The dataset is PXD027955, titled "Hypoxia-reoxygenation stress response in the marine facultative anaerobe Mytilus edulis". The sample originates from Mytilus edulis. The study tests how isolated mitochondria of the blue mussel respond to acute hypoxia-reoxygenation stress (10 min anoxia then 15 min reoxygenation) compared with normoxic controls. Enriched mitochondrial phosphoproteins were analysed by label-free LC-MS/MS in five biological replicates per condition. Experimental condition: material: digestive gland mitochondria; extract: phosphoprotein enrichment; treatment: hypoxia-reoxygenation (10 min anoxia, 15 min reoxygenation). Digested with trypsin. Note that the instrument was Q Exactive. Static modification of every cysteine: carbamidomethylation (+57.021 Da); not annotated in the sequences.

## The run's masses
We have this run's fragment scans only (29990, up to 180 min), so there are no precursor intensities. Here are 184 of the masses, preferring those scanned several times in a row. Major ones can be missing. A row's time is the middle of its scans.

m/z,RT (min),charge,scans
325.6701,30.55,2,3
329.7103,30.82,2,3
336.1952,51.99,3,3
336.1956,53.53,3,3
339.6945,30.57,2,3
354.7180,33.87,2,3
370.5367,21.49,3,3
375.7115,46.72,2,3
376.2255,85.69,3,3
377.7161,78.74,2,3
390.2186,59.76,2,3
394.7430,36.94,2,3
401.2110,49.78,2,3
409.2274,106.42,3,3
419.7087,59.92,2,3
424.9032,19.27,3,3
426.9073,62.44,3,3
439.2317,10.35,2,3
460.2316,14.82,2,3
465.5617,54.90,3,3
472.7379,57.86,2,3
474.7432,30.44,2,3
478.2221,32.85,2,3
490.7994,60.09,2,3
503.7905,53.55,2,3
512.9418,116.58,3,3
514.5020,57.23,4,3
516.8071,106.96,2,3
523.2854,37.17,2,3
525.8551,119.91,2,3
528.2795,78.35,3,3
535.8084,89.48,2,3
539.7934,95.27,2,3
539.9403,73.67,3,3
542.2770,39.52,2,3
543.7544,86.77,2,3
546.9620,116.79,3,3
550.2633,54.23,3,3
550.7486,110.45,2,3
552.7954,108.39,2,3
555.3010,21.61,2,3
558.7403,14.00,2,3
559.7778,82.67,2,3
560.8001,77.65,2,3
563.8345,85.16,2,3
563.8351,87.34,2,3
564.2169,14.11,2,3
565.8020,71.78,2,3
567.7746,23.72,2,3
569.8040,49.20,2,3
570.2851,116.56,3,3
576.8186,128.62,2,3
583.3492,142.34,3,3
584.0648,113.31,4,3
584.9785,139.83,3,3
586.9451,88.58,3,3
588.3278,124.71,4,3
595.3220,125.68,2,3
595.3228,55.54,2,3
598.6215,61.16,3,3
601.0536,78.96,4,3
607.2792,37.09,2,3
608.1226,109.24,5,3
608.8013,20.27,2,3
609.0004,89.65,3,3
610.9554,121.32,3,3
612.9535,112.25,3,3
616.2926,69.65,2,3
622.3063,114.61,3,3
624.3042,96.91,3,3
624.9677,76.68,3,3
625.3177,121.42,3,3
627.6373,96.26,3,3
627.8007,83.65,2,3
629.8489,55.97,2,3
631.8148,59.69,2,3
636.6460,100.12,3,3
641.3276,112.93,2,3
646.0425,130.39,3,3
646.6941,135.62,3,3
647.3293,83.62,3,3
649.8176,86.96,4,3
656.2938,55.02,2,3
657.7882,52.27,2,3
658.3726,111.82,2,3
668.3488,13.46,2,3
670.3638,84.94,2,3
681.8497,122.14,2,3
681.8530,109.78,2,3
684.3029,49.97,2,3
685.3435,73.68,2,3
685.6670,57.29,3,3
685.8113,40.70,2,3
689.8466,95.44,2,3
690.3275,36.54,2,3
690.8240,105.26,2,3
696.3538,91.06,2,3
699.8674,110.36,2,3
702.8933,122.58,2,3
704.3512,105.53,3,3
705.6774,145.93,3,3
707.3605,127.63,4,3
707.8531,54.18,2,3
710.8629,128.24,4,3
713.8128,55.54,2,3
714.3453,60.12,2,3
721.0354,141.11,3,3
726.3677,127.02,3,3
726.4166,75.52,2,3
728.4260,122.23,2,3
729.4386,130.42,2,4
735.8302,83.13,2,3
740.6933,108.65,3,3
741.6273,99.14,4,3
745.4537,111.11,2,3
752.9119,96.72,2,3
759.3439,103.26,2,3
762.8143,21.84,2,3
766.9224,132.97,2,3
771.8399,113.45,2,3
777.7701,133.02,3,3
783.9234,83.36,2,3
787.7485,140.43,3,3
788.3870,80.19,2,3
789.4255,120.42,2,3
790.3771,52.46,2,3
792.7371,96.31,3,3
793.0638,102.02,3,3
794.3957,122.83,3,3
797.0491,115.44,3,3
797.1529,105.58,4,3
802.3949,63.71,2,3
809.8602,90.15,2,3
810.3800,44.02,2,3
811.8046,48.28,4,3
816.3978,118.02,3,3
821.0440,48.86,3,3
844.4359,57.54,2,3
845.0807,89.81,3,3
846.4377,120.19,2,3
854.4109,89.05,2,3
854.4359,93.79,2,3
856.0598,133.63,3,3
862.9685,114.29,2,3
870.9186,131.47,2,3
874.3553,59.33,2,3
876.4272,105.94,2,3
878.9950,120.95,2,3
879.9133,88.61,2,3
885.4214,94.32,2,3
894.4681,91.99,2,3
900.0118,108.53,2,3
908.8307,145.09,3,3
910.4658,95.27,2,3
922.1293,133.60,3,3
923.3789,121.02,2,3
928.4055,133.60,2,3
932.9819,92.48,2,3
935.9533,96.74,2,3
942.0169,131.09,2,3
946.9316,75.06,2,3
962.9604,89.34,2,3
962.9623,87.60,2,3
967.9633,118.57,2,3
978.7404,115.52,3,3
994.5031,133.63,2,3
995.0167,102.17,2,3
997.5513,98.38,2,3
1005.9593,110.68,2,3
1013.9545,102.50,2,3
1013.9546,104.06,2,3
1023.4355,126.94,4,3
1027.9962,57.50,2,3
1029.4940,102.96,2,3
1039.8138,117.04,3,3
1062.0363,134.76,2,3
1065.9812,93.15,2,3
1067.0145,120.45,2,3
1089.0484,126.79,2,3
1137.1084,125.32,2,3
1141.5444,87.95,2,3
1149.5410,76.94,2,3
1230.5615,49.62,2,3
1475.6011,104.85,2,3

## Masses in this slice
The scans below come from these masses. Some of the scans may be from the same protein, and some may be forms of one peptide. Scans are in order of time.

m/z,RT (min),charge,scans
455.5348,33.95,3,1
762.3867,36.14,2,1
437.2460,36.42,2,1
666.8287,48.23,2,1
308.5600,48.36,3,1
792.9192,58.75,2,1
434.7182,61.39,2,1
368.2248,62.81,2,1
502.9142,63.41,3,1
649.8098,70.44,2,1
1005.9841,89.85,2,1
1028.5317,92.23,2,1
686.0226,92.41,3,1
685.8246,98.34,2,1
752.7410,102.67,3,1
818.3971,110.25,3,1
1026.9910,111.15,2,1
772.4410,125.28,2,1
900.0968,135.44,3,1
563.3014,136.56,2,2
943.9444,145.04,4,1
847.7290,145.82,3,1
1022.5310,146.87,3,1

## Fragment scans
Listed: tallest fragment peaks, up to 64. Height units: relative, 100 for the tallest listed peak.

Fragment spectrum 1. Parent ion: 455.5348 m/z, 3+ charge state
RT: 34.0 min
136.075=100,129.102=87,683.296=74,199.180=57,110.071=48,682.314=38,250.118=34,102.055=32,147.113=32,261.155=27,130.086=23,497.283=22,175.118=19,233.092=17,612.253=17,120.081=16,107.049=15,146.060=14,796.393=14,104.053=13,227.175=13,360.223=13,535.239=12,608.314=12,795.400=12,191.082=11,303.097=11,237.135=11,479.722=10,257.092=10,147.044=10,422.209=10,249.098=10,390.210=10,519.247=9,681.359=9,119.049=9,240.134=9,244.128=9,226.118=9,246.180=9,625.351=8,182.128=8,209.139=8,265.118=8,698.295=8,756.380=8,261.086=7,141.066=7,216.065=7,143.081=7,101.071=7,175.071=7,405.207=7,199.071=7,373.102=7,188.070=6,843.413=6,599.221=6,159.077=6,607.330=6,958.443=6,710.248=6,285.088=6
Candidate: NYEDSMQHVNK
Est. probability: 99%
Source protein: inositol-polyphosphate 5-phosphatase (MEDL_15374, A0A8S3QWF1)
Fragment matches:
ion	m/z
Q immonium	101.071
E immonium	102.055
M immonium	104.053
H immonium	110.071
y1-18	129.102
y1-17	130.086
Y immonium	136.075
y1	147.113
y2-17	244.128
a2	250.118
b2-17	261.086
y2	261.155
y3	360.223
y7^2+	422.209
y8^2+	479.722
y4	497.283
y9-18^2+	535.239
y5-17	608.314
y6	756.380
y7	843.413
y8	958.443

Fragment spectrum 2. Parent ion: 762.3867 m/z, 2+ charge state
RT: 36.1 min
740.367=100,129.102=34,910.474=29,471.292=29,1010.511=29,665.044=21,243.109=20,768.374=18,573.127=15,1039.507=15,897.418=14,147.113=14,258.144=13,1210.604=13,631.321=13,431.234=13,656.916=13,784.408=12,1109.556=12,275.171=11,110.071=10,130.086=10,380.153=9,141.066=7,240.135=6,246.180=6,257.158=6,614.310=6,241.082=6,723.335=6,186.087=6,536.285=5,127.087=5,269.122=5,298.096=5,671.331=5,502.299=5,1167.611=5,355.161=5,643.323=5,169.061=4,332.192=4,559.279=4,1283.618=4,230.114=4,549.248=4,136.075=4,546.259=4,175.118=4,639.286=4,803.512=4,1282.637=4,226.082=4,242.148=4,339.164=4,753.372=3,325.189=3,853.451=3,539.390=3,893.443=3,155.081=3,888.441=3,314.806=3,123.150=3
Candidate: ANGASILEHCPVQK
Est. probability: 75%
Alternative assignments: ANGATVLEHCPVQK, probability 10%
The fragments do not clearly separate these candidates.
Fragment matches under the best match:
ion	m/z
H immonium	110.071
y1-18	129.102
y1-17	130.086
y1	147.113
b2-17	169.061
b2	186.087
b3-17	226.082
b3	243.109
y2-18	257.158
y2-17	258.144
y2	275.171
internal PVQ	325.189
y4	471.292
y5	631.321
precursor-18^2+	753.372
y6	768.374
b9	893.443
y7	897.418
y8	1010.511
y10	1210.604

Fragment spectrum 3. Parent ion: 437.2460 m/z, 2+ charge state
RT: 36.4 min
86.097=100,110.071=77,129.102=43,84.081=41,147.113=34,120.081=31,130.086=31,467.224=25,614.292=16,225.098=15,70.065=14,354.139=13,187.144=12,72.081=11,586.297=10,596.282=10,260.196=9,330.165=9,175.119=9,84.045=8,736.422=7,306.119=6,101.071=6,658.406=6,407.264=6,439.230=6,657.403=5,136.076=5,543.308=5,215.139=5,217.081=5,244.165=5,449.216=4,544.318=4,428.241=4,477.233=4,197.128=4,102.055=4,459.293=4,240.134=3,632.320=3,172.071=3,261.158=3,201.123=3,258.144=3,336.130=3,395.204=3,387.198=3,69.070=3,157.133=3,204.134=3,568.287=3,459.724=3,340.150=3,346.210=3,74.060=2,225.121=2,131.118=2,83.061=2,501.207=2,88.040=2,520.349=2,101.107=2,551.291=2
Candidate: HSEIFLK
Est. probability: 99%
Source protein: inositol-polyphosphate 5-phosphatase (MEDL_15374, A0A8S3QWF1)
Fragment matches:
ion	m/z
E-18 immonium	84.045
K-17 immonium	84.081
L/I immonium	86.097
K immonium	101.107
E immonium	102.055
H immonium	110.071
F immonium	120.081
y1-18	129.102
y1-17	130.086
y1	147.113
internal SE	217.081
b2	225.098
y2	260.196
internal IF	261.158
internal SEI	330.165
b3-18	336.130
b3	354.139
y3	407.264
precursor-18^2+	428.241
a4	439.230
b4-18	449.216
b4	467.224
internal SEIF	477.233
y4	520.349
a5	586.297
b5-18	596.282
b5	614.292
y6	736.422

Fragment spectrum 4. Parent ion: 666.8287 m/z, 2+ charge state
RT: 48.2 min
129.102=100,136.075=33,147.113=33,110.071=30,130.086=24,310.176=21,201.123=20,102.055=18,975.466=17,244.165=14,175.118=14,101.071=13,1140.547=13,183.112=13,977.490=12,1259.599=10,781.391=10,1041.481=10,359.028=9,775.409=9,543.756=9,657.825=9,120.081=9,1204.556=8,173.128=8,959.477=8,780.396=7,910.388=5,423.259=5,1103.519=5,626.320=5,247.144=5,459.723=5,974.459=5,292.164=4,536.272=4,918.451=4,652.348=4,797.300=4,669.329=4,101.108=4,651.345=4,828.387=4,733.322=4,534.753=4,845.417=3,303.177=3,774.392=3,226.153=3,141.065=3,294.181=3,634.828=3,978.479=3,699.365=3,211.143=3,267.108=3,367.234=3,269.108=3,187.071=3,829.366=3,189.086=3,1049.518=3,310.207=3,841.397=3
Candidate: KYDNEM[+15.9949]LLYK
Est. probability: 99%
Source protein: inositol-polyphosphate 5-phosphatase (MEDL_15374, A0A8S3QWF1)
Fragment matches:
ion	m/z
a1	101.108
E immonium	102.055
y1-18	129.102
y1-17	130.086
Y immonium	136.075
y1	147.113
b2	292.164
y2	310.176
y3	423.259
precursor-64^2+	634.828
precursor-18^2+	657.825
b6	797.300
b7	910.388
b8-64	959.477
y8-64	977.490
y8	1041.481
y9-64	1140.547
y9	1204.556

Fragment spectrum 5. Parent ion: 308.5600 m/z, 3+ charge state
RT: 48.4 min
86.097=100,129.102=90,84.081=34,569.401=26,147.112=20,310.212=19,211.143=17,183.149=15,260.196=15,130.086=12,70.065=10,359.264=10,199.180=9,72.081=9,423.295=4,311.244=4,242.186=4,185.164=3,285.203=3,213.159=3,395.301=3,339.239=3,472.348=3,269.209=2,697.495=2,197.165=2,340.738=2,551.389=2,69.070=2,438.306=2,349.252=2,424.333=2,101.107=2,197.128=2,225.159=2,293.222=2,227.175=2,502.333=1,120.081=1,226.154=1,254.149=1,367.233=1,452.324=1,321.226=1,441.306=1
Candidate: LIKPIVLK
Est. probability: 99%
Source protein: Receptor expression-enhancing protein (MEDL_48386, A0A8S3TWG9)
Fragment matches:
ion	m/z
P immonium	70.065
V immonium	72.081
K-17 immonium	84.081
L/I immonium	86.097
K immonium	101.107
y1-18	129.102
y1-17	130.086
y1	147.112
internal PI-28	183.149
internal IV-28	185.164
a2	199.180
internal PI	211.143
internal IV	213.159
internal KP	226.154
b2	227.175
y2-18	242.186
y2	260.196
y5^2+	285.203
internal PIV	310.212
internal IKP	339.239
y6-17^2+	340.738
y6^2+	349.252
y3	359.264
internal PIVL	423.295
internal KPIV	438.306
b4	452.324
y4	472.348
y5	569.401
y6	697.495

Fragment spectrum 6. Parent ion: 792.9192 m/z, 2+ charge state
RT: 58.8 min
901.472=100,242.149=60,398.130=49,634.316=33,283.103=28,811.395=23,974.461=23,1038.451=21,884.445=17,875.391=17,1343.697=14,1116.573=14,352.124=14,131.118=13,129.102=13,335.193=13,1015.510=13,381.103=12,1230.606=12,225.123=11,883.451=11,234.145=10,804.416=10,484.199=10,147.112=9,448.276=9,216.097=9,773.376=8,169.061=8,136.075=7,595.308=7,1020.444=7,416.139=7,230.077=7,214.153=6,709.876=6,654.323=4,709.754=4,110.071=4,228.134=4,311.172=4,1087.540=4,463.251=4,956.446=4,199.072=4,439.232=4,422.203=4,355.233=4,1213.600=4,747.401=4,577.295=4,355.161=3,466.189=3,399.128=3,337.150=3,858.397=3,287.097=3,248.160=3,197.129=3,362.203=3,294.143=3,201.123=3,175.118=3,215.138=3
Candidate: LQINTNPGIGNTNTK
Est. probability: 99%
Source protein: inositol-polyphosphate 5-phosphatase (MEDL_15374, A0A8S3QWF1)
Fragment matches:
ion	m/z
y1-18	129.102
y1	147.112
a2	214.153
internal NT	216.097
b2-17	225.123
internal IN	228.134
b2	242.149
y2	248.160
b3	355.233
y3	362.203
internal PGIGN	439.232
y4	463.251
y5	577.295
y6	634.316
y7	747.401
y8	804.416
y9-17	884.445
y9	901.472
y10	1015.510
y11	1116.573
y12	1230.606
y13	1343.697

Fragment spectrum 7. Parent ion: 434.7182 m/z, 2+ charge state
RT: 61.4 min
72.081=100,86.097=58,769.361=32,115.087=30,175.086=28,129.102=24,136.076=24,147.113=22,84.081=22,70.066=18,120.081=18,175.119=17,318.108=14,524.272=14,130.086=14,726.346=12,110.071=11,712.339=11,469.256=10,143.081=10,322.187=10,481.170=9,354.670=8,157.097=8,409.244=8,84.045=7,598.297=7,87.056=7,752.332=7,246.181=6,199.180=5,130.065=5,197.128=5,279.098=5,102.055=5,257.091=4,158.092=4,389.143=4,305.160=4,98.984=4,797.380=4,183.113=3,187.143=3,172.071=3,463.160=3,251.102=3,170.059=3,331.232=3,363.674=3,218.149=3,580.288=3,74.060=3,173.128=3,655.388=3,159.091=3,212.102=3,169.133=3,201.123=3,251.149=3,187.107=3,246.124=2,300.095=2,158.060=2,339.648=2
Candidate: VGNEFFR
Est. probability: 99%
Source protein: ABCG2 (MEDL_34589, A0A8S3SMD3)
Fragment matches:
ion	m/z
V immonium	72.081
E-18 immonium	84.045
N immonium	87.056
E immonium	102.055
F immonium	120.081
a2	129.102
b2	157.097
y1-17	158.092
y1	175.119
y2-17	305.160
y2	322.187
y3	469.256
y4-18	580.288
y4	598.297
y5	712.339
y6-17	752.332
y6	769.361

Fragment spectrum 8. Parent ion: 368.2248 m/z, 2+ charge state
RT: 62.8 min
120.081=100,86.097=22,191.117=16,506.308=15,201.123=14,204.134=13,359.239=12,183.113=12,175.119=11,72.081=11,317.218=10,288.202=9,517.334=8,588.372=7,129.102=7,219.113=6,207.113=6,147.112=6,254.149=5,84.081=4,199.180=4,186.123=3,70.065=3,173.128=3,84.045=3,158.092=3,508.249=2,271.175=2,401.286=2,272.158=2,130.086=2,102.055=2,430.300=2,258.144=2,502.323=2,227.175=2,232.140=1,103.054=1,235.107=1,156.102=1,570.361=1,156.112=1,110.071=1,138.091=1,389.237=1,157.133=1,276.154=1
Candidate: FASLLGK
Est. probability: 70%
Alternative assignments: FASLIGK, probability 30%
These differ only by I and L, which have the same mass.
Source protein: FAD dependent oxidoreductase domain-containing protein (MEDL_7710, A0A8S3QAD1)
Fragment matches under the best match:
ion	m/z
K-17 immonium	84.081
L/I immonium	86.097
F immonium	120.081
y1-18	129.102
y1-17	130.086
y1	147.112
internal SL-28	173.128
internal SL-18	183.113
y2-18	186.123
a2	191.117
internal LL-28	199.180
internal SL	201.123
y2	204.134
b2	219.113
internal LL	227.175
internal ASL-18	254.149
internal ASL	272.158
y3	317.218
y4	430.300
y5	517.334
y6-18	570.361
y6	588.372

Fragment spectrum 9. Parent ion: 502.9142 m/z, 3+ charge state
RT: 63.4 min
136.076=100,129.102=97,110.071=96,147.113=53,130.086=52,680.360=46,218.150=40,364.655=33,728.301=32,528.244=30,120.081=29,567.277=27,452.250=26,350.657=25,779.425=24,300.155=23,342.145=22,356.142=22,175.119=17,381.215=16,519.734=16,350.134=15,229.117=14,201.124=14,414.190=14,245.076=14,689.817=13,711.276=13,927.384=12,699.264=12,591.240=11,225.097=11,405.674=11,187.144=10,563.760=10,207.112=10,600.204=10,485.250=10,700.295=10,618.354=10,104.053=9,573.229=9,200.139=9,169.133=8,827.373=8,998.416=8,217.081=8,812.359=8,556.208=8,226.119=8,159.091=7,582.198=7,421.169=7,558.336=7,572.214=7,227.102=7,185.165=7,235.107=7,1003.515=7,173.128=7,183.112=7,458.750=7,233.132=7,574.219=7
Candidate: KDEMSHVIDAYAK
Est. probability: 99%
Source protein: FAD dependent oxidoreductase domain-containing protein (MEDL_7710, A0A8S3QAD1)
Fragment matches:
ion	m/z
M immonium	104.053
H immonium	110.071
y1-18	129.102
y1-17	130.086
Y immonium	136.076
y1	147.113
y2-18	200.139
y2-17	201.124
internal AY-28	207.112
internal DE-28	217.081
y2	218.150
internal SH	225.097
b2-18	226.119
b2-17	227.102
internal ID	229.117
internal AY	235.107
internal DE	245.076
internal IDA	300.155
internal DAY	350.134
b3-17	356.142
b6^2+	364.655
y3	381.215
b7-17^2+	405.674
b7^2+	414.190
internal DAYA	421.169
y4	452.250
y8^2+	458.750
b9-17^2+	519.734
b9^2+	528.244
b10^2+	563.760
y5	567.277
b5-18	573.229
b5-17	574.219
b5	591.240
y6	680.360
y12^2+	689.817
b6-17	711.276
b6	728.301
y7	779.425
b7	827.373
y9	1003.515

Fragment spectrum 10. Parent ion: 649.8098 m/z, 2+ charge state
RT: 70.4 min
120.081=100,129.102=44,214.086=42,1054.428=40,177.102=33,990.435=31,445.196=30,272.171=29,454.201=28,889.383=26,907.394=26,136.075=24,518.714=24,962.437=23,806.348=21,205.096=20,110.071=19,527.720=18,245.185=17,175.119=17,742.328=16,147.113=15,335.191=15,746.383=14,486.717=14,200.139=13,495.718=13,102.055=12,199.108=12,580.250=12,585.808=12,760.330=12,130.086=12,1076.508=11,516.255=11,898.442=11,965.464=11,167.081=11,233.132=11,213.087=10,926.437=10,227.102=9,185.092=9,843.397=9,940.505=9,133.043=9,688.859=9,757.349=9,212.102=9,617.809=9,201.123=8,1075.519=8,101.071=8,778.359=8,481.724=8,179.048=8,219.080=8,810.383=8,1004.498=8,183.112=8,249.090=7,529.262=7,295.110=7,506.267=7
Candidate: FM[+15.9949]ERPETM[+15.9949]LL
Est. probability: 99%
Source protein: Acetyltransferase component of pyruvate dehydrogenase complex (MEDL_46351, A0A8S3TJ82)
Fragment matches:
ion	m/z
E immonium	102.055
F immonium	120.081
y2	245.185
b2	295.110
b7-18^2+	445.196
b7^2+	454.201
b4-64	516.255
b8-18^2+	518.714
b8^2+	527.720
b4	580.250
precursor-64^2+	617.809
b6	806.348
b7-64	843.397
b7-18	889.383
b7	907.394
y8-64	940.505
b8-64	990.435
y8	1004.498
b8	1054.428

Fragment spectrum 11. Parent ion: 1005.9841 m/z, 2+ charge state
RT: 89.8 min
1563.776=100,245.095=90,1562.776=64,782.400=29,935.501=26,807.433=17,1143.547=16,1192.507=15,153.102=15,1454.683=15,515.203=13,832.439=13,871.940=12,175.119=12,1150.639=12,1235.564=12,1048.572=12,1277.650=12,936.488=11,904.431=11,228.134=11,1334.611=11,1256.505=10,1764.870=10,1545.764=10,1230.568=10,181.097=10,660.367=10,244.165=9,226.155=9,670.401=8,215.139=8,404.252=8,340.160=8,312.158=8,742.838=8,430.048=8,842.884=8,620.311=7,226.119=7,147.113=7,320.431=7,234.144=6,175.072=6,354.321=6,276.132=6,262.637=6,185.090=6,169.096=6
Candidate: GFPM[+15.9949]PSTNDLQFQQSGIK
Est. probability: 90%
Source protein: a variant or close relative of LBP (MEDL_22794, A0A8S3RH79)
Fragment matches:
ion	m/z
y1	147.113
y4	404.252
y6	660.367
y7	807.433
y8	935.501
y9	1048.572
y11	1277.650
y14-17	1545.764
y14	1562.776
y14 M+1	1563.776

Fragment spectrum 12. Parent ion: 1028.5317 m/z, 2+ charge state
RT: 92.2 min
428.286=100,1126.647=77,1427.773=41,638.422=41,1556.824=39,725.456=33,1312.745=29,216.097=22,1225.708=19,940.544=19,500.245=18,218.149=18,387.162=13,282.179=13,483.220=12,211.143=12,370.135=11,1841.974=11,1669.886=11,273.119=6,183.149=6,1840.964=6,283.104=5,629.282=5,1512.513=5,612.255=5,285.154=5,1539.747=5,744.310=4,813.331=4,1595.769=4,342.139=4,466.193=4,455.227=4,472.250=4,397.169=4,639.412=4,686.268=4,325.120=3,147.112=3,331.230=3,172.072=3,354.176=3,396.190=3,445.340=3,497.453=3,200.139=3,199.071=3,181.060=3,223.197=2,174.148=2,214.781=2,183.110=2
Candidate: SQGNLEDSVVSSQSPLPLAK
Est. probability: 99%
Source protein: inositol-polyphosphate 5-phosphatase (MEDL_15374, A0A8S3QWF1)
Fragment matches:
ion	m/z
y1	147.112
internal GN	172.072
internal PL-28	183.149
b2-17	199.071
y2-18	200.139
internal PL	211.143
b2	216.097
y2	218.149
b3	273.119
internal PLA	282.179
internal GNL	285.154
y3	331.230
b4-17	370.135
b4	387.162
y4	428.286
a5	472.250
b5-17	483.220
b5	500.245
b6-17	612.255
b6	629.282
y6	638.422
y7	725.456
b7	744.310
b8-18	813.331
y9	940.544
y11	1126.647
y12	1225.708
y13	1312.745
y14	1427.773
y15	1556.824
y16	1669.886
y18	1840.964
y18 M+1	1841.974

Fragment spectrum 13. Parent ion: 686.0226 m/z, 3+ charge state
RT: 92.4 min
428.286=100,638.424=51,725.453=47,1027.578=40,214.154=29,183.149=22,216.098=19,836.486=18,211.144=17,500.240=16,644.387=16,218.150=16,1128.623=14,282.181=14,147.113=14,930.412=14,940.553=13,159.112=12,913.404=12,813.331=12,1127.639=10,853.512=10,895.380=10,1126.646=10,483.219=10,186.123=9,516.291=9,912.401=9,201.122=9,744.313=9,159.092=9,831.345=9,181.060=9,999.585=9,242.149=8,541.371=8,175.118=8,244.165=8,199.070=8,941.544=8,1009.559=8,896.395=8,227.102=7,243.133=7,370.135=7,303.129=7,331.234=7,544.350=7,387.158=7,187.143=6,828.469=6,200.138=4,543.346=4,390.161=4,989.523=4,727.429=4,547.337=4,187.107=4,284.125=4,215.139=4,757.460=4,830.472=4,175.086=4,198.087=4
The same neutral mass as scan 12, in a different charge state and at about the same time. Recurring here: that scan's y1, y2, y3, y4, y6, y7, y9 and y11.
Candidate: SQGNLEDSVVSSQSPLPLAK
Est. probability: 99%
Source protein: inositol-polyphosphate 5-phosphatase (MEDL_15374, A0A8S3QWF1)
Fragment matches:
ion	m/z
y1	147.113
internal SV-28	159.112
internal PL-28	183.149
internal SV	187.107
b2-18	198.087
b2-17	199.070
y2-18	200.138
y2-17	201.122
internal PL	211.144
internal LE-28	215.139
b2	216.098
y2	218.150
internal LE	243.133
internal PLA	282.181
internal SSQ	303.129
y3	331.234
b4-17	370.135
b4	387.158
internal SSQS	390.161
y4	428.286
b5-17	483.219
b5	500.240
y5	541.371
y6	638.424
y7	725.453
b7	744.313
b8-18	813.331
b8	831.345
y8-17	836.486
y8	853.512
b9-18	912.401
b9	930.412
y9	940.553
y10-18	1009.559
y10	1027.578
y11	1126.646

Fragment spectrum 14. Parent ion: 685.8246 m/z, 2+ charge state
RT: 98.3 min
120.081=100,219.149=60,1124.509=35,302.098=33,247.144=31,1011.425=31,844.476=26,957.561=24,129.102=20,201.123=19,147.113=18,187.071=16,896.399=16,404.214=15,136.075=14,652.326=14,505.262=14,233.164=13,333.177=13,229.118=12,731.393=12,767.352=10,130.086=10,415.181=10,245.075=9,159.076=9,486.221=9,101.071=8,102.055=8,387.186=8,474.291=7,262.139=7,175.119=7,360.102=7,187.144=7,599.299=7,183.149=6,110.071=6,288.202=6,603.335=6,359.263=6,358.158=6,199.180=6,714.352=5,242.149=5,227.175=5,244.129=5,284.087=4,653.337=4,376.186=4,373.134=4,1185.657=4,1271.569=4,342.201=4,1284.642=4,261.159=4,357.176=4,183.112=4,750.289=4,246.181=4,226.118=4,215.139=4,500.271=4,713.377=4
Candidate: VFLDEDFTAADK
Est. probability: 99%
Source protein: inositol-polyphosphate 5-phosphatase (MEDL_15374, A0A8S3QWF1)
Fragment matches:
ion	m/z
E immonium	102.055
F immonium	120.081
y1-18	129.102
y1-17	130.086
y1	147.113
internal LD-28	201.123
a2	219.149
internal LD	229.118
internal FL-28	233.164
y2-18	244.129
internal DE	245.075
b2	247.144
internal FL	261.159
y2	262.139
y3	333.177
internal LDE	358.158
internal DED	360.102
internal FLD	376.186
y4-17	387.186
y4	404.214
y5	505.262
y6	652.326
y7	767.352
y8	896.399
y9	1011.425
y10	1124.509
y11	1271.569
Further peaks fit a co-eluting peptide: GEDILLQEDLVK, charge 2, m/z 686.37; its peaks: b2 187.071, y2 246.181, b3 302.098, y3 359.263, b4 415.181, y4 474.291, y5 603.335, y6 731.393, y7 844.476, y8 957.561

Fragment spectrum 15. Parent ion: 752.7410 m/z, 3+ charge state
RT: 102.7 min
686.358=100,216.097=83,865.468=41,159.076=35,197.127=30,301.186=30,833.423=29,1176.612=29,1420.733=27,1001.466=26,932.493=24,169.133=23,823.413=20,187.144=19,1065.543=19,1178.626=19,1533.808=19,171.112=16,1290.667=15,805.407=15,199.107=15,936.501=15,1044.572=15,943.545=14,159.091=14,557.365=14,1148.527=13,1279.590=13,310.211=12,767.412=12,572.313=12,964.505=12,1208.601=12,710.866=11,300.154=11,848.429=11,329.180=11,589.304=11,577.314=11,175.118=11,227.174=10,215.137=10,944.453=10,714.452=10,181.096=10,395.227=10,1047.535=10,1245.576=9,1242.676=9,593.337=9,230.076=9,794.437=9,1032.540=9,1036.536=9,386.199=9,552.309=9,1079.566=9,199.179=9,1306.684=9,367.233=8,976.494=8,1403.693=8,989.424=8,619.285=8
Candidate: SAGLPTPVINQIELHPWQQK
Est. probability: 99%
Source protein: NADP-dependent oxidoreductase domain-containing protein (MEDL_73, A0A8S3PLS9)
Fragment matches:
ion	m/z
b2	159.076
W immonium	159.091
internal PV-28	169.133
internal GL	171.112
internal PT-18	181.096
internal PV	197.127
internal PT	199.107
b3	216.097
a4	301.186
internal PVI	310.211
b4	329.180
y3-17	386.199
internal PTPV	395.227
internal PVINQ	552.309
y4	589.304
y5	686.358
y11^2+	710.866
y12^2+	767.412
y6	823.413
y14^2+	865.468
y7	936.501
y8-18	1047.535
y8	1065.543
y9	1178.626
y10	1306.684
y11-17	1403.693
y11	1420.733
y12	1533.808

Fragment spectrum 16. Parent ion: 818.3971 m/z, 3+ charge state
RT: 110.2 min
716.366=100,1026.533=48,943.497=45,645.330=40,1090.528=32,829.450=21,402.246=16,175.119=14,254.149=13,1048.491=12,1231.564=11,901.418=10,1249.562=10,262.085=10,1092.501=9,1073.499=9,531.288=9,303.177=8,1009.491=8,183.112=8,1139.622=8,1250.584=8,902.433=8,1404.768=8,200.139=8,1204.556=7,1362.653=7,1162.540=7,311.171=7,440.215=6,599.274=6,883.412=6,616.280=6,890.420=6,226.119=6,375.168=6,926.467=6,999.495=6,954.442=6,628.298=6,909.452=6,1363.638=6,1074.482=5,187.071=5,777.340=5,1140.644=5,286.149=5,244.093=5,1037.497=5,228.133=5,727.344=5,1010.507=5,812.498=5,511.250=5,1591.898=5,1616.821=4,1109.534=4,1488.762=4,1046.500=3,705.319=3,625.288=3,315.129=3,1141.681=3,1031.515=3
Candidate: no confident match
A peptide near this m/z would explain some peaks: GTLGEADKEFNSIM[+15.9949]NLANEVQR, charge 3, m/z 818.07; its peaks: y1 175.119, y2 303.177, y3 402.246, y4 531.288, y5 645.330, y6 716.366, y7 829.450, y8 943.497, b10 1048.491, y9 1090.528, b11 1162.540, b12 1249.562, b13 1362.653

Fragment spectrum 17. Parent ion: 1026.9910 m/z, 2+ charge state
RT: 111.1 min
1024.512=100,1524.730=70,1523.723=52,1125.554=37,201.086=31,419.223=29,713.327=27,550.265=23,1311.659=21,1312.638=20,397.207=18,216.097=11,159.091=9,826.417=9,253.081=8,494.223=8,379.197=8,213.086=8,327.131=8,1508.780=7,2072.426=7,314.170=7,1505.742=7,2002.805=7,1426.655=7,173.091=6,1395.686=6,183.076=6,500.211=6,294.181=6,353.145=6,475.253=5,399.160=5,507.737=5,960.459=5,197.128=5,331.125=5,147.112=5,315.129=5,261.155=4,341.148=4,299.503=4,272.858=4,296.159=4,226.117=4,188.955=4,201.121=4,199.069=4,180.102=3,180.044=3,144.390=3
Candidate: EAITNPDWTPTLYMGTGGK selected as M+1
Est. probability: 95%
Source protein: FAD dependent oxidoreductase domain-containing protein (MEDL_7710, A0A8S3QAD1)
Fragment matches:
ion	m/z
y1	147.112
W immonium	159.091
a2	173.091
b2-18	183.076
b2	201.086
internal PD	213.086
internal TN	216.097
y3	261.155
b3-18	296.159
b3	314.170
internal NPD	327.131
b4-18	397.207
y5	419.223
internal PTLY	475.253
internal PDWT	500.211
y6	550.265
y7	713.327
y8	826.417
y10	1024.512
y11	1125.554
y13	1426.655
y14	1523.723
y14 M+1	1524.730

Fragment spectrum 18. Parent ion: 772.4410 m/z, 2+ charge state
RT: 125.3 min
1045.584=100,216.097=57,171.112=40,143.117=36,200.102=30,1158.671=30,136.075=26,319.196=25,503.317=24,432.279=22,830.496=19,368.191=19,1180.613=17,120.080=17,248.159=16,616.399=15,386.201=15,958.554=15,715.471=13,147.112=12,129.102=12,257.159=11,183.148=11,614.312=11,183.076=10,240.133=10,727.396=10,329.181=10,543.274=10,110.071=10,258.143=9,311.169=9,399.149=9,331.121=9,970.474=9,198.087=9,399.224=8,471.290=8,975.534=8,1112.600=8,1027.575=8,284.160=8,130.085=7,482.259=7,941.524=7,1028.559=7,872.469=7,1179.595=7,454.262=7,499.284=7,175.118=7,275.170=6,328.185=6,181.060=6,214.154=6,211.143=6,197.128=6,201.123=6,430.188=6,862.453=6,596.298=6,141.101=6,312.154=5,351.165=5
Candidate: GLSQISQDVLALATK
Est. probability: 99%
Source protein: Acetyltransferase component of pyruvate dehydrogenase complex (MEDL_46351, A0A8S3TJ82)
Fragment matches:
ion	m/z
y1-18	129.102
y1-17	130.085
a2	143.117
y1	147.112
b2	171.112
internal SQ-18	198.087
internal LS	201.123
internal SQ	216.097
b3-18	240.133
y2	248.159
b3	258.143
internal LSQ-18	311.169
y3	319.196
internal DVL	328.185
internal LSQ	329.181
internal SQD	331.121
b4-18	368.191
b4	386.201
internal DVLA	399.224
internal SQDV	430.188
y4	432.279
a5	471.290
b5-17	482.259
b5	499.284
y5	503.317
y6	616.399
y7	715.471
y8	830.496
y9-17	941.524
y9	958.554
y10-18	1027.575
y10-17	1028.559
y10	1045.584
b11	1112.600
y11	1158.671

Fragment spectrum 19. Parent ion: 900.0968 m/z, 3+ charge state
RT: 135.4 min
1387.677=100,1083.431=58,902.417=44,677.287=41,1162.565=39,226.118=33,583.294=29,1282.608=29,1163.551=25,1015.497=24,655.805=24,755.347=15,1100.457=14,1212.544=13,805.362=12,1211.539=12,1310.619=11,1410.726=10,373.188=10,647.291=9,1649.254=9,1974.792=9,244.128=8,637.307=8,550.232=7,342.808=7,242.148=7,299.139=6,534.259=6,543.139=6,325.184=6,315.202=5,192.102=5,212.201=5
Candidate: RFEEDQYDKVPQFIFGDFNFR selected as M+1
Est. probability: 99%
Source protein: inositol-polyphosphate 5-phosphatase (MEDL_15374, A0A8S3QWF1)
Fragment matches:
ion	m/z
internal PQ	226.118
internal DK	244.128
internal PQF	373.188
y4	583.294
y10-17^2+	637.307
b10-17^2+	647.291
b10^2+	655.805
b5	677.287
y6	755.347
y7	902.417
y8	1015.497
b8	1083.431
y9	1162.565
b9	1211.539
b9 M+1	1212.544
a10	1282.608
b10	1310.619
y11	1387.677

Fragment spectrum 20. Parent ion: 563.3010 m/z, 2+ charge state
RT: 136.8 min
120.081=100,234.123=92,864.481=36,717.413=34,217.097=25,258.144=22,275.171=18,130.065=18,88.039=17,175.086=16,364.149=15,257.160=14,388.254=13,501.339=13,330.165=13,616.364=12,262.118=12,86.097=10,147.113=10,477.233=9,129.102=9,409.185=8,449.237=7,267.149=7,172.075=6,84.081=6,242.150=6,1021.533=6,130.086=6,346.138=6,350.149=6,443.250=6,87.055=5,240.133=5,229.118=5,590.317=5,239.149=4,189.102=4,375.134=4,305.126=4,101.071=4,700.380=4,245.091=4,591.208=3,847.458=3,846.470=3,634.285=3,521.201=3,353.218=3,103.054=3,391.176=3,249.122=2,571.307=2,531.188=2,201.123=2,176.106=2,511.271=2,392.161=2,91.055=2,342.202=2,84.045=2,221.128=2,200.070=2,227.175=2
Candidate: NFFTDLLQK
Est. probability: 99%
Source protein: Receptor expression-enhancing protein (MEDL_48386, A0A8S3TWG9)
Fragment matches:
ion	m/z
Q-17 immonium	84.045
K-17 immonium	84.081
L/I immonium	86.097
a1	87.055
D immonium	88.039
Q immonium	101.071
F immonium	120.081
y1-18	129.102
y1-17	130.086
y1	147.113
internal DL-28	201.123
internal FT-28	221.128
internal LL	227.175
internal DL	229.118
a2	234.123
internal LQ	242.150
b2-17	245.091
internal FT	249.122
y2-18	257.160
y2-17	258.144
b2	262.118
y2	275.171
internal TDL	330.165
internal DLL	342.202
internal FTD-18	346.138
internal FTD	364.149
y3	388.254
b3-18	391.176
b3-17	392.161
b3	409.185
internal TDLL	443.250
internal FTDL	477.233
y4	501.339
y5	616.364
y6-17	700.380
y6	717.413
y7-18	846.470
y7-17	847.458
y7	864.481

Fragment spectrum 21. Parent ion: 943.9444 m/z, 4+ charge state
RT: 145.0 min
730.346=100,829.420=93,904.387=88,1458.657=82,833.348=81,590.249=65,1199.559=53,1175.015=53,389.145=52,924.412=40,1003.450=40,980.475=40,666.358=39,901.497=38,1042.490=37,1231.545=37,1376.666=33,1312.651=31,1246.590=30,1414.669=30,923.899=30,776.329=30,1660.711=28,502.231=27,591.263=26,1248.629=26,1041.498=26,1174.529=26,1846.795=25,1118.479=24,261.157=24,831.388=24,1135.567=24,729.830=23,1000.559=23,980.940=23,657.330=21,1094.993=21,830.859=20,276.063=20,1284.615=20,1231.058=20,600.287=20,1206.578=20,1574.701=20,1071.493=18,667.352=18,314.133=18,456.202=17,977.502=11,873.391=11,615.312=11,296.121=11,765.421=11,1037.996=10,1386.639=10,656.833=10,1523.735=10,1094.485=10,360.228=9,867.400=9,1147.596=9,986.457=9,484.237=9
Candidate: IM[+15.9949]RPTDVPDTGLLCDLLWSDPDKDVAGWGENDR
Est. probability: 99%
Source protein: a variant or close relative of Serine/threonine-protein phosphatase (MEDL_29078, A0A8S3SAV1)
Fragment matches:
ion	m/z
internal CD	276.063
internal PTD-18	296.121
internal PTD	314.133
internal LCD	389.145
internal PDTGL	484.237
y9^2+	502.231
y5	590.249
b11^2+	600.287
b12^2+	656.833
b6-64	666.358
y13^2+	729.830
b6	730.346
b7-64	765.421
y6	776.329
b7	829.420
y15^2+	830.859
y7	833.348
y8	904.387
y16^2+	923.899
b9-64	977.502
y9	1003.450
b9	1041.498
y19^2+	1094.485
y19^2+ M+1	1094.993
y10	1118.479
b11-64	1135.567
b11	1199.559
b21^2+	1206.578
y21^2+	1231.058
y11	1246.590
b12	1312.651
y13	1458.657
y15	1660.711
y16	1846.795

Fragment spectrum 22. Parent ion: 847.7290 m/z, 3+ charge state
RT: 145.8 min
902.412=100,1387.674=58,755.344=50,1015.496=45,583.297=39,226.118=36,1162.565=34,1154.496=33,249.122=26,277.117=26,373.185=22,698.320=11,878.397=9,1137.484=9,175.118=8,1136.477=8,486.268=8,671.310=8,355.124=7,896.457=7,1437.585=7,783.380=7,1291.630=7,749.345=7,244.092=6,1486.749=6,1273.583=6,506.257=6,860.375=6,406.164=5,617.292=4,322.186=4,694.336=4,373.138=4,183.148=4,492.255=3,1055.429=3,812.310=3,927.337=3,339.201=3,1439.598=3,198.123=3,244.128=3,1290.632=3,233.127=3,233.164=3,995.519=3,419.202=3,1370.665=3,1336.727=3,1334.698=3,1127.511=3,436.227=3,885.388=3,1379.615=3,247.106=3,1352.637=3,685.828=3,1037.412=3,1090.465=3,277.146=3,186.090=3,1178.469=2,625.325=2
Candidate: FEEDQYDKVPQFIFGDFNFR
Est. probability: 99%
Source protein: inositol-polyphosphate 5-phosphatase (MEDL_15374, A0A8S3QWF1)
Fragment matches:
ion	m/z
y1	175.118
internal PQ-28	198.123
internal PQ	226.118
internal DQ	244.092
internal DK	244.128
a2	249.122
b2	277.117
y2	322.186
internal PQF	373.185
b3	406.164
y3-17	419.202
y3	436.227
internal PQFI	486.268
internal YDKV	506.257
y4	583.297
y11-17^2+	685.828
y11^2+	694.336
y5	698.320
y6	755.344
b6	812.310
y7-17	885.388
y7	902.412
b7	927.337
y8	1015.496
b8-18	1037.412
b8	1055.429
b9-18	1136.477
b9-18 M+1	1137.484
b9	1154.496
y9	1162.565
y10-17	1273.583
y10	1290.632
b11	1379.615
y11	1387.674
y12	1486.749

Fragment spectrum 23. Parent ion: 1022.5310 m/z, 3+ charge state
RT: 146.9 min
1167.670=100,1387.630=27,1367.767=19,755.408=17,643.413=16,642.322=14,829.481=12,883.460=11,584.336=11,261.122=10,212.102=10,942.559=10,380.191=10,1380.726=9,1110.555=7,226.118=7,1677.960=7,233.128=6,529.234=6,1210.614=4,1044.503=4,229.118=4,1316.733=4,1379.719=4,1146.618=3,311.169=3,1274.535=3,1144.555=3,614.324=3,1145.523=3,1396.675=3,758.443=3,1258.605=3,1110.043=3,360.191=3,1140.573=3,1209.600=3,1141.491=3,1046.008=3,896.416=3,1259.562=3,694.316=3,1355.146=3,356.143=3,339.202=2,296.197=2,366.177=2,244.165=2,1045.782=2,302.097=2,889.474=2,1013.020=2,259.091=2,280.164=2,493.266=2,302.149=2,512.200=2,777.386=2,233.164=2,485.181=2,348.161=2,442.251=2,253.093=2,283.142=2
Candidate: HLDYLIQCTNEPNVSIPQLADLLIER selected as M+1
Est. probability: 98%
Source protein: PICALM (MEDL_50572, A0A8S3U662)
Fragment matches:
ion	m/z
internal PN	212.102
internal PQ	226.118
internal LD	229.118
internal PNV	311.169
internal IPQ	339.202
b3-18	348.161
b3	366.177
b4	529.234
y10^2+	584.336
b5	642.322
y5	643.413
b11^2+	694.316
b6	755.408
y6	758.443
y7	829.481
b7	883.460
y8	942.559
b19-17^2+	1110.043
b9	1144.555
y10	1167.670
b10	1258.605
y12	1367.767
b11	1387.630
y15	1677.960

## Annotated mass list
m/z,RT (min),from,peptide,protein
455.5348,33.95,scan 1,NYEDSMQHVNK,inositol-polyphosphate 5-phosphatase (A0A8S3QWF1)
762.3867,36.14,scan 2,ANGASILEHCPVQK (uncertain),-
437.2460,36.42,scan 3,HSEIFLK,inositol-polyphosphate 5-phosphatase (A0A8S3QWF1)
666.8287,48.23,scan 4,KYDNEM[+15.9949]LLYK,inositol-polyphosphate 5-phosphatase (A0A8S3QWF1)
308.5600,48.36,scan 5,LIKPIVLK,Receptor expression-enhancing protein (A0A8S3TWG9)
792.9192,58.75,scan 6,LQINTNPGIGNTNTK,inositol-polyphosphate 5-phosphatase (A0A8S3QWF1)
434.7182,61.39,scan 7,VGNEFFR,ABCG2 (A0A8S3SMD3)
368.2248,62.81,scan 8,FASLLGK (I or L uncertain),FAD dependent oxidoreductase domain-containing protein (A0A8S3QAD1)
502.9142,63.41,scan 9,KDEMSHVIDAYAK,FAD dependent oxidoreductase domain-containing protein (A0A8S3QAD1)
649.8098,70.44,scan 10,FM[+15.9949]ERPETM[+15.9949]LL,Acetyltransferase component of pyruvate dehydrogenase complex (A0A8S3TJ82)
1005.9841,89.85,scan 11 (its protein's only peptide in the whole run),GFPM[+15.9949]PSTNDLQFQQSGIK,a variant or close relative of LBP (A0A8S3RH79) (rests on one peptide)
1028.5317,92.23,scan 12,SQGNLEDSVVSSQSPLPLAK,inositol-polyphosphate 5-phosphatase (A0A8S3QWF1)
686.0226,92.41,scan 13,SQGNLEDSVVSSQSPLPLAK,inositol-polyphosphate 5-phosphatase (A0A8S3QWF1)
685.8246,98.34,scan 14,VFLDEDFTAADK,inositol-polyphosphate 5-phosphatase (A0A8S3QWF1)
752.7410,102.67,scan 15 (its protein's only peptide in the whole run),SAGLPTPVINQIELHPWQQK,NADP-dependent oxidoreductase domain-containing protein (A0A8S3PLS9) (rests on one peptide)
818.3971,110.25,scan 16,unlabelled,-
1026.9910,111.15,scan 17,EAITNPDWTPTLYMGTGGK selected as M+1,FAD dependent oxidoreductase domain-containing protein (A0A8S3QAD1)
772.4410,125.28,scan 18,GLSQISQDVLALATK,Acetyltransferase component of pyruvate dehydrogenase complex (A0A8S3TJ82)
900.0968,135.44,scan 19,RFEEDQYDKVPQFIFGDFNFR selected as M+1,inositol-polyphosphate 5-phosphatase (A0A8S3QWF1)
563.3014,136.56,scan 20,NFFTDLLQK,Receptor expression-enhancing protein (A0A8S3TWG9)
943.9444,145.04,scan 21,IM[+15.9949]RPTDVPDTGLLCDLLWSDPDKDVAGWGENDR,a variant or close relative of Serine/threonine-protein phosphatase (A0A8S3SAV1)
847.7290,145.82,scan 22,FEEDQYDKVPQFIFGDFNFR,inositol-polyphosphate 5-phosphatase (A0A8S3QWF1)
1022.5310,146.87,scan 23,HLDYLIQCTNEPNVSIPQLADLLIER selected as M+1,PICALM (A0A8S3U662)

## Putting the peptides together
- Scans 1, 3, 4, 6, 12, 13, 14, 19 and 22: 8 peptides of inositol-polyphosphate 5-phosphatase (MEDL_15374, A0A8S3QWF1). These scans cover residues 56-66, 85-96, 265-285, 339-345, 352-361, 443-462 and 597-611 of its 683 residues.
- Scans 5 and 20: 2 peptides of Receptor expression-enhancing protein (MEDL_48386, A0A8S3TWG9). These scans cover residues 24-32 and 147-154 of its 200 residues.
- Scans 8, 9 and 17: 3 peptides of FAD dependent oxidoreductase domain-containing protein (MEDL_7710, A0A8S3QAD1). These scans cover residues 302-314, 557-563 and 586-604 of its 615 residues.
- Scans 10 and 18: 2 peptides of Acetyltransferase component of pyruvate dehydrogenase complex (MEDL_46351, A0A8S3TJ82). These scans cover residues 385-399 and 486-495 of its 495 residues.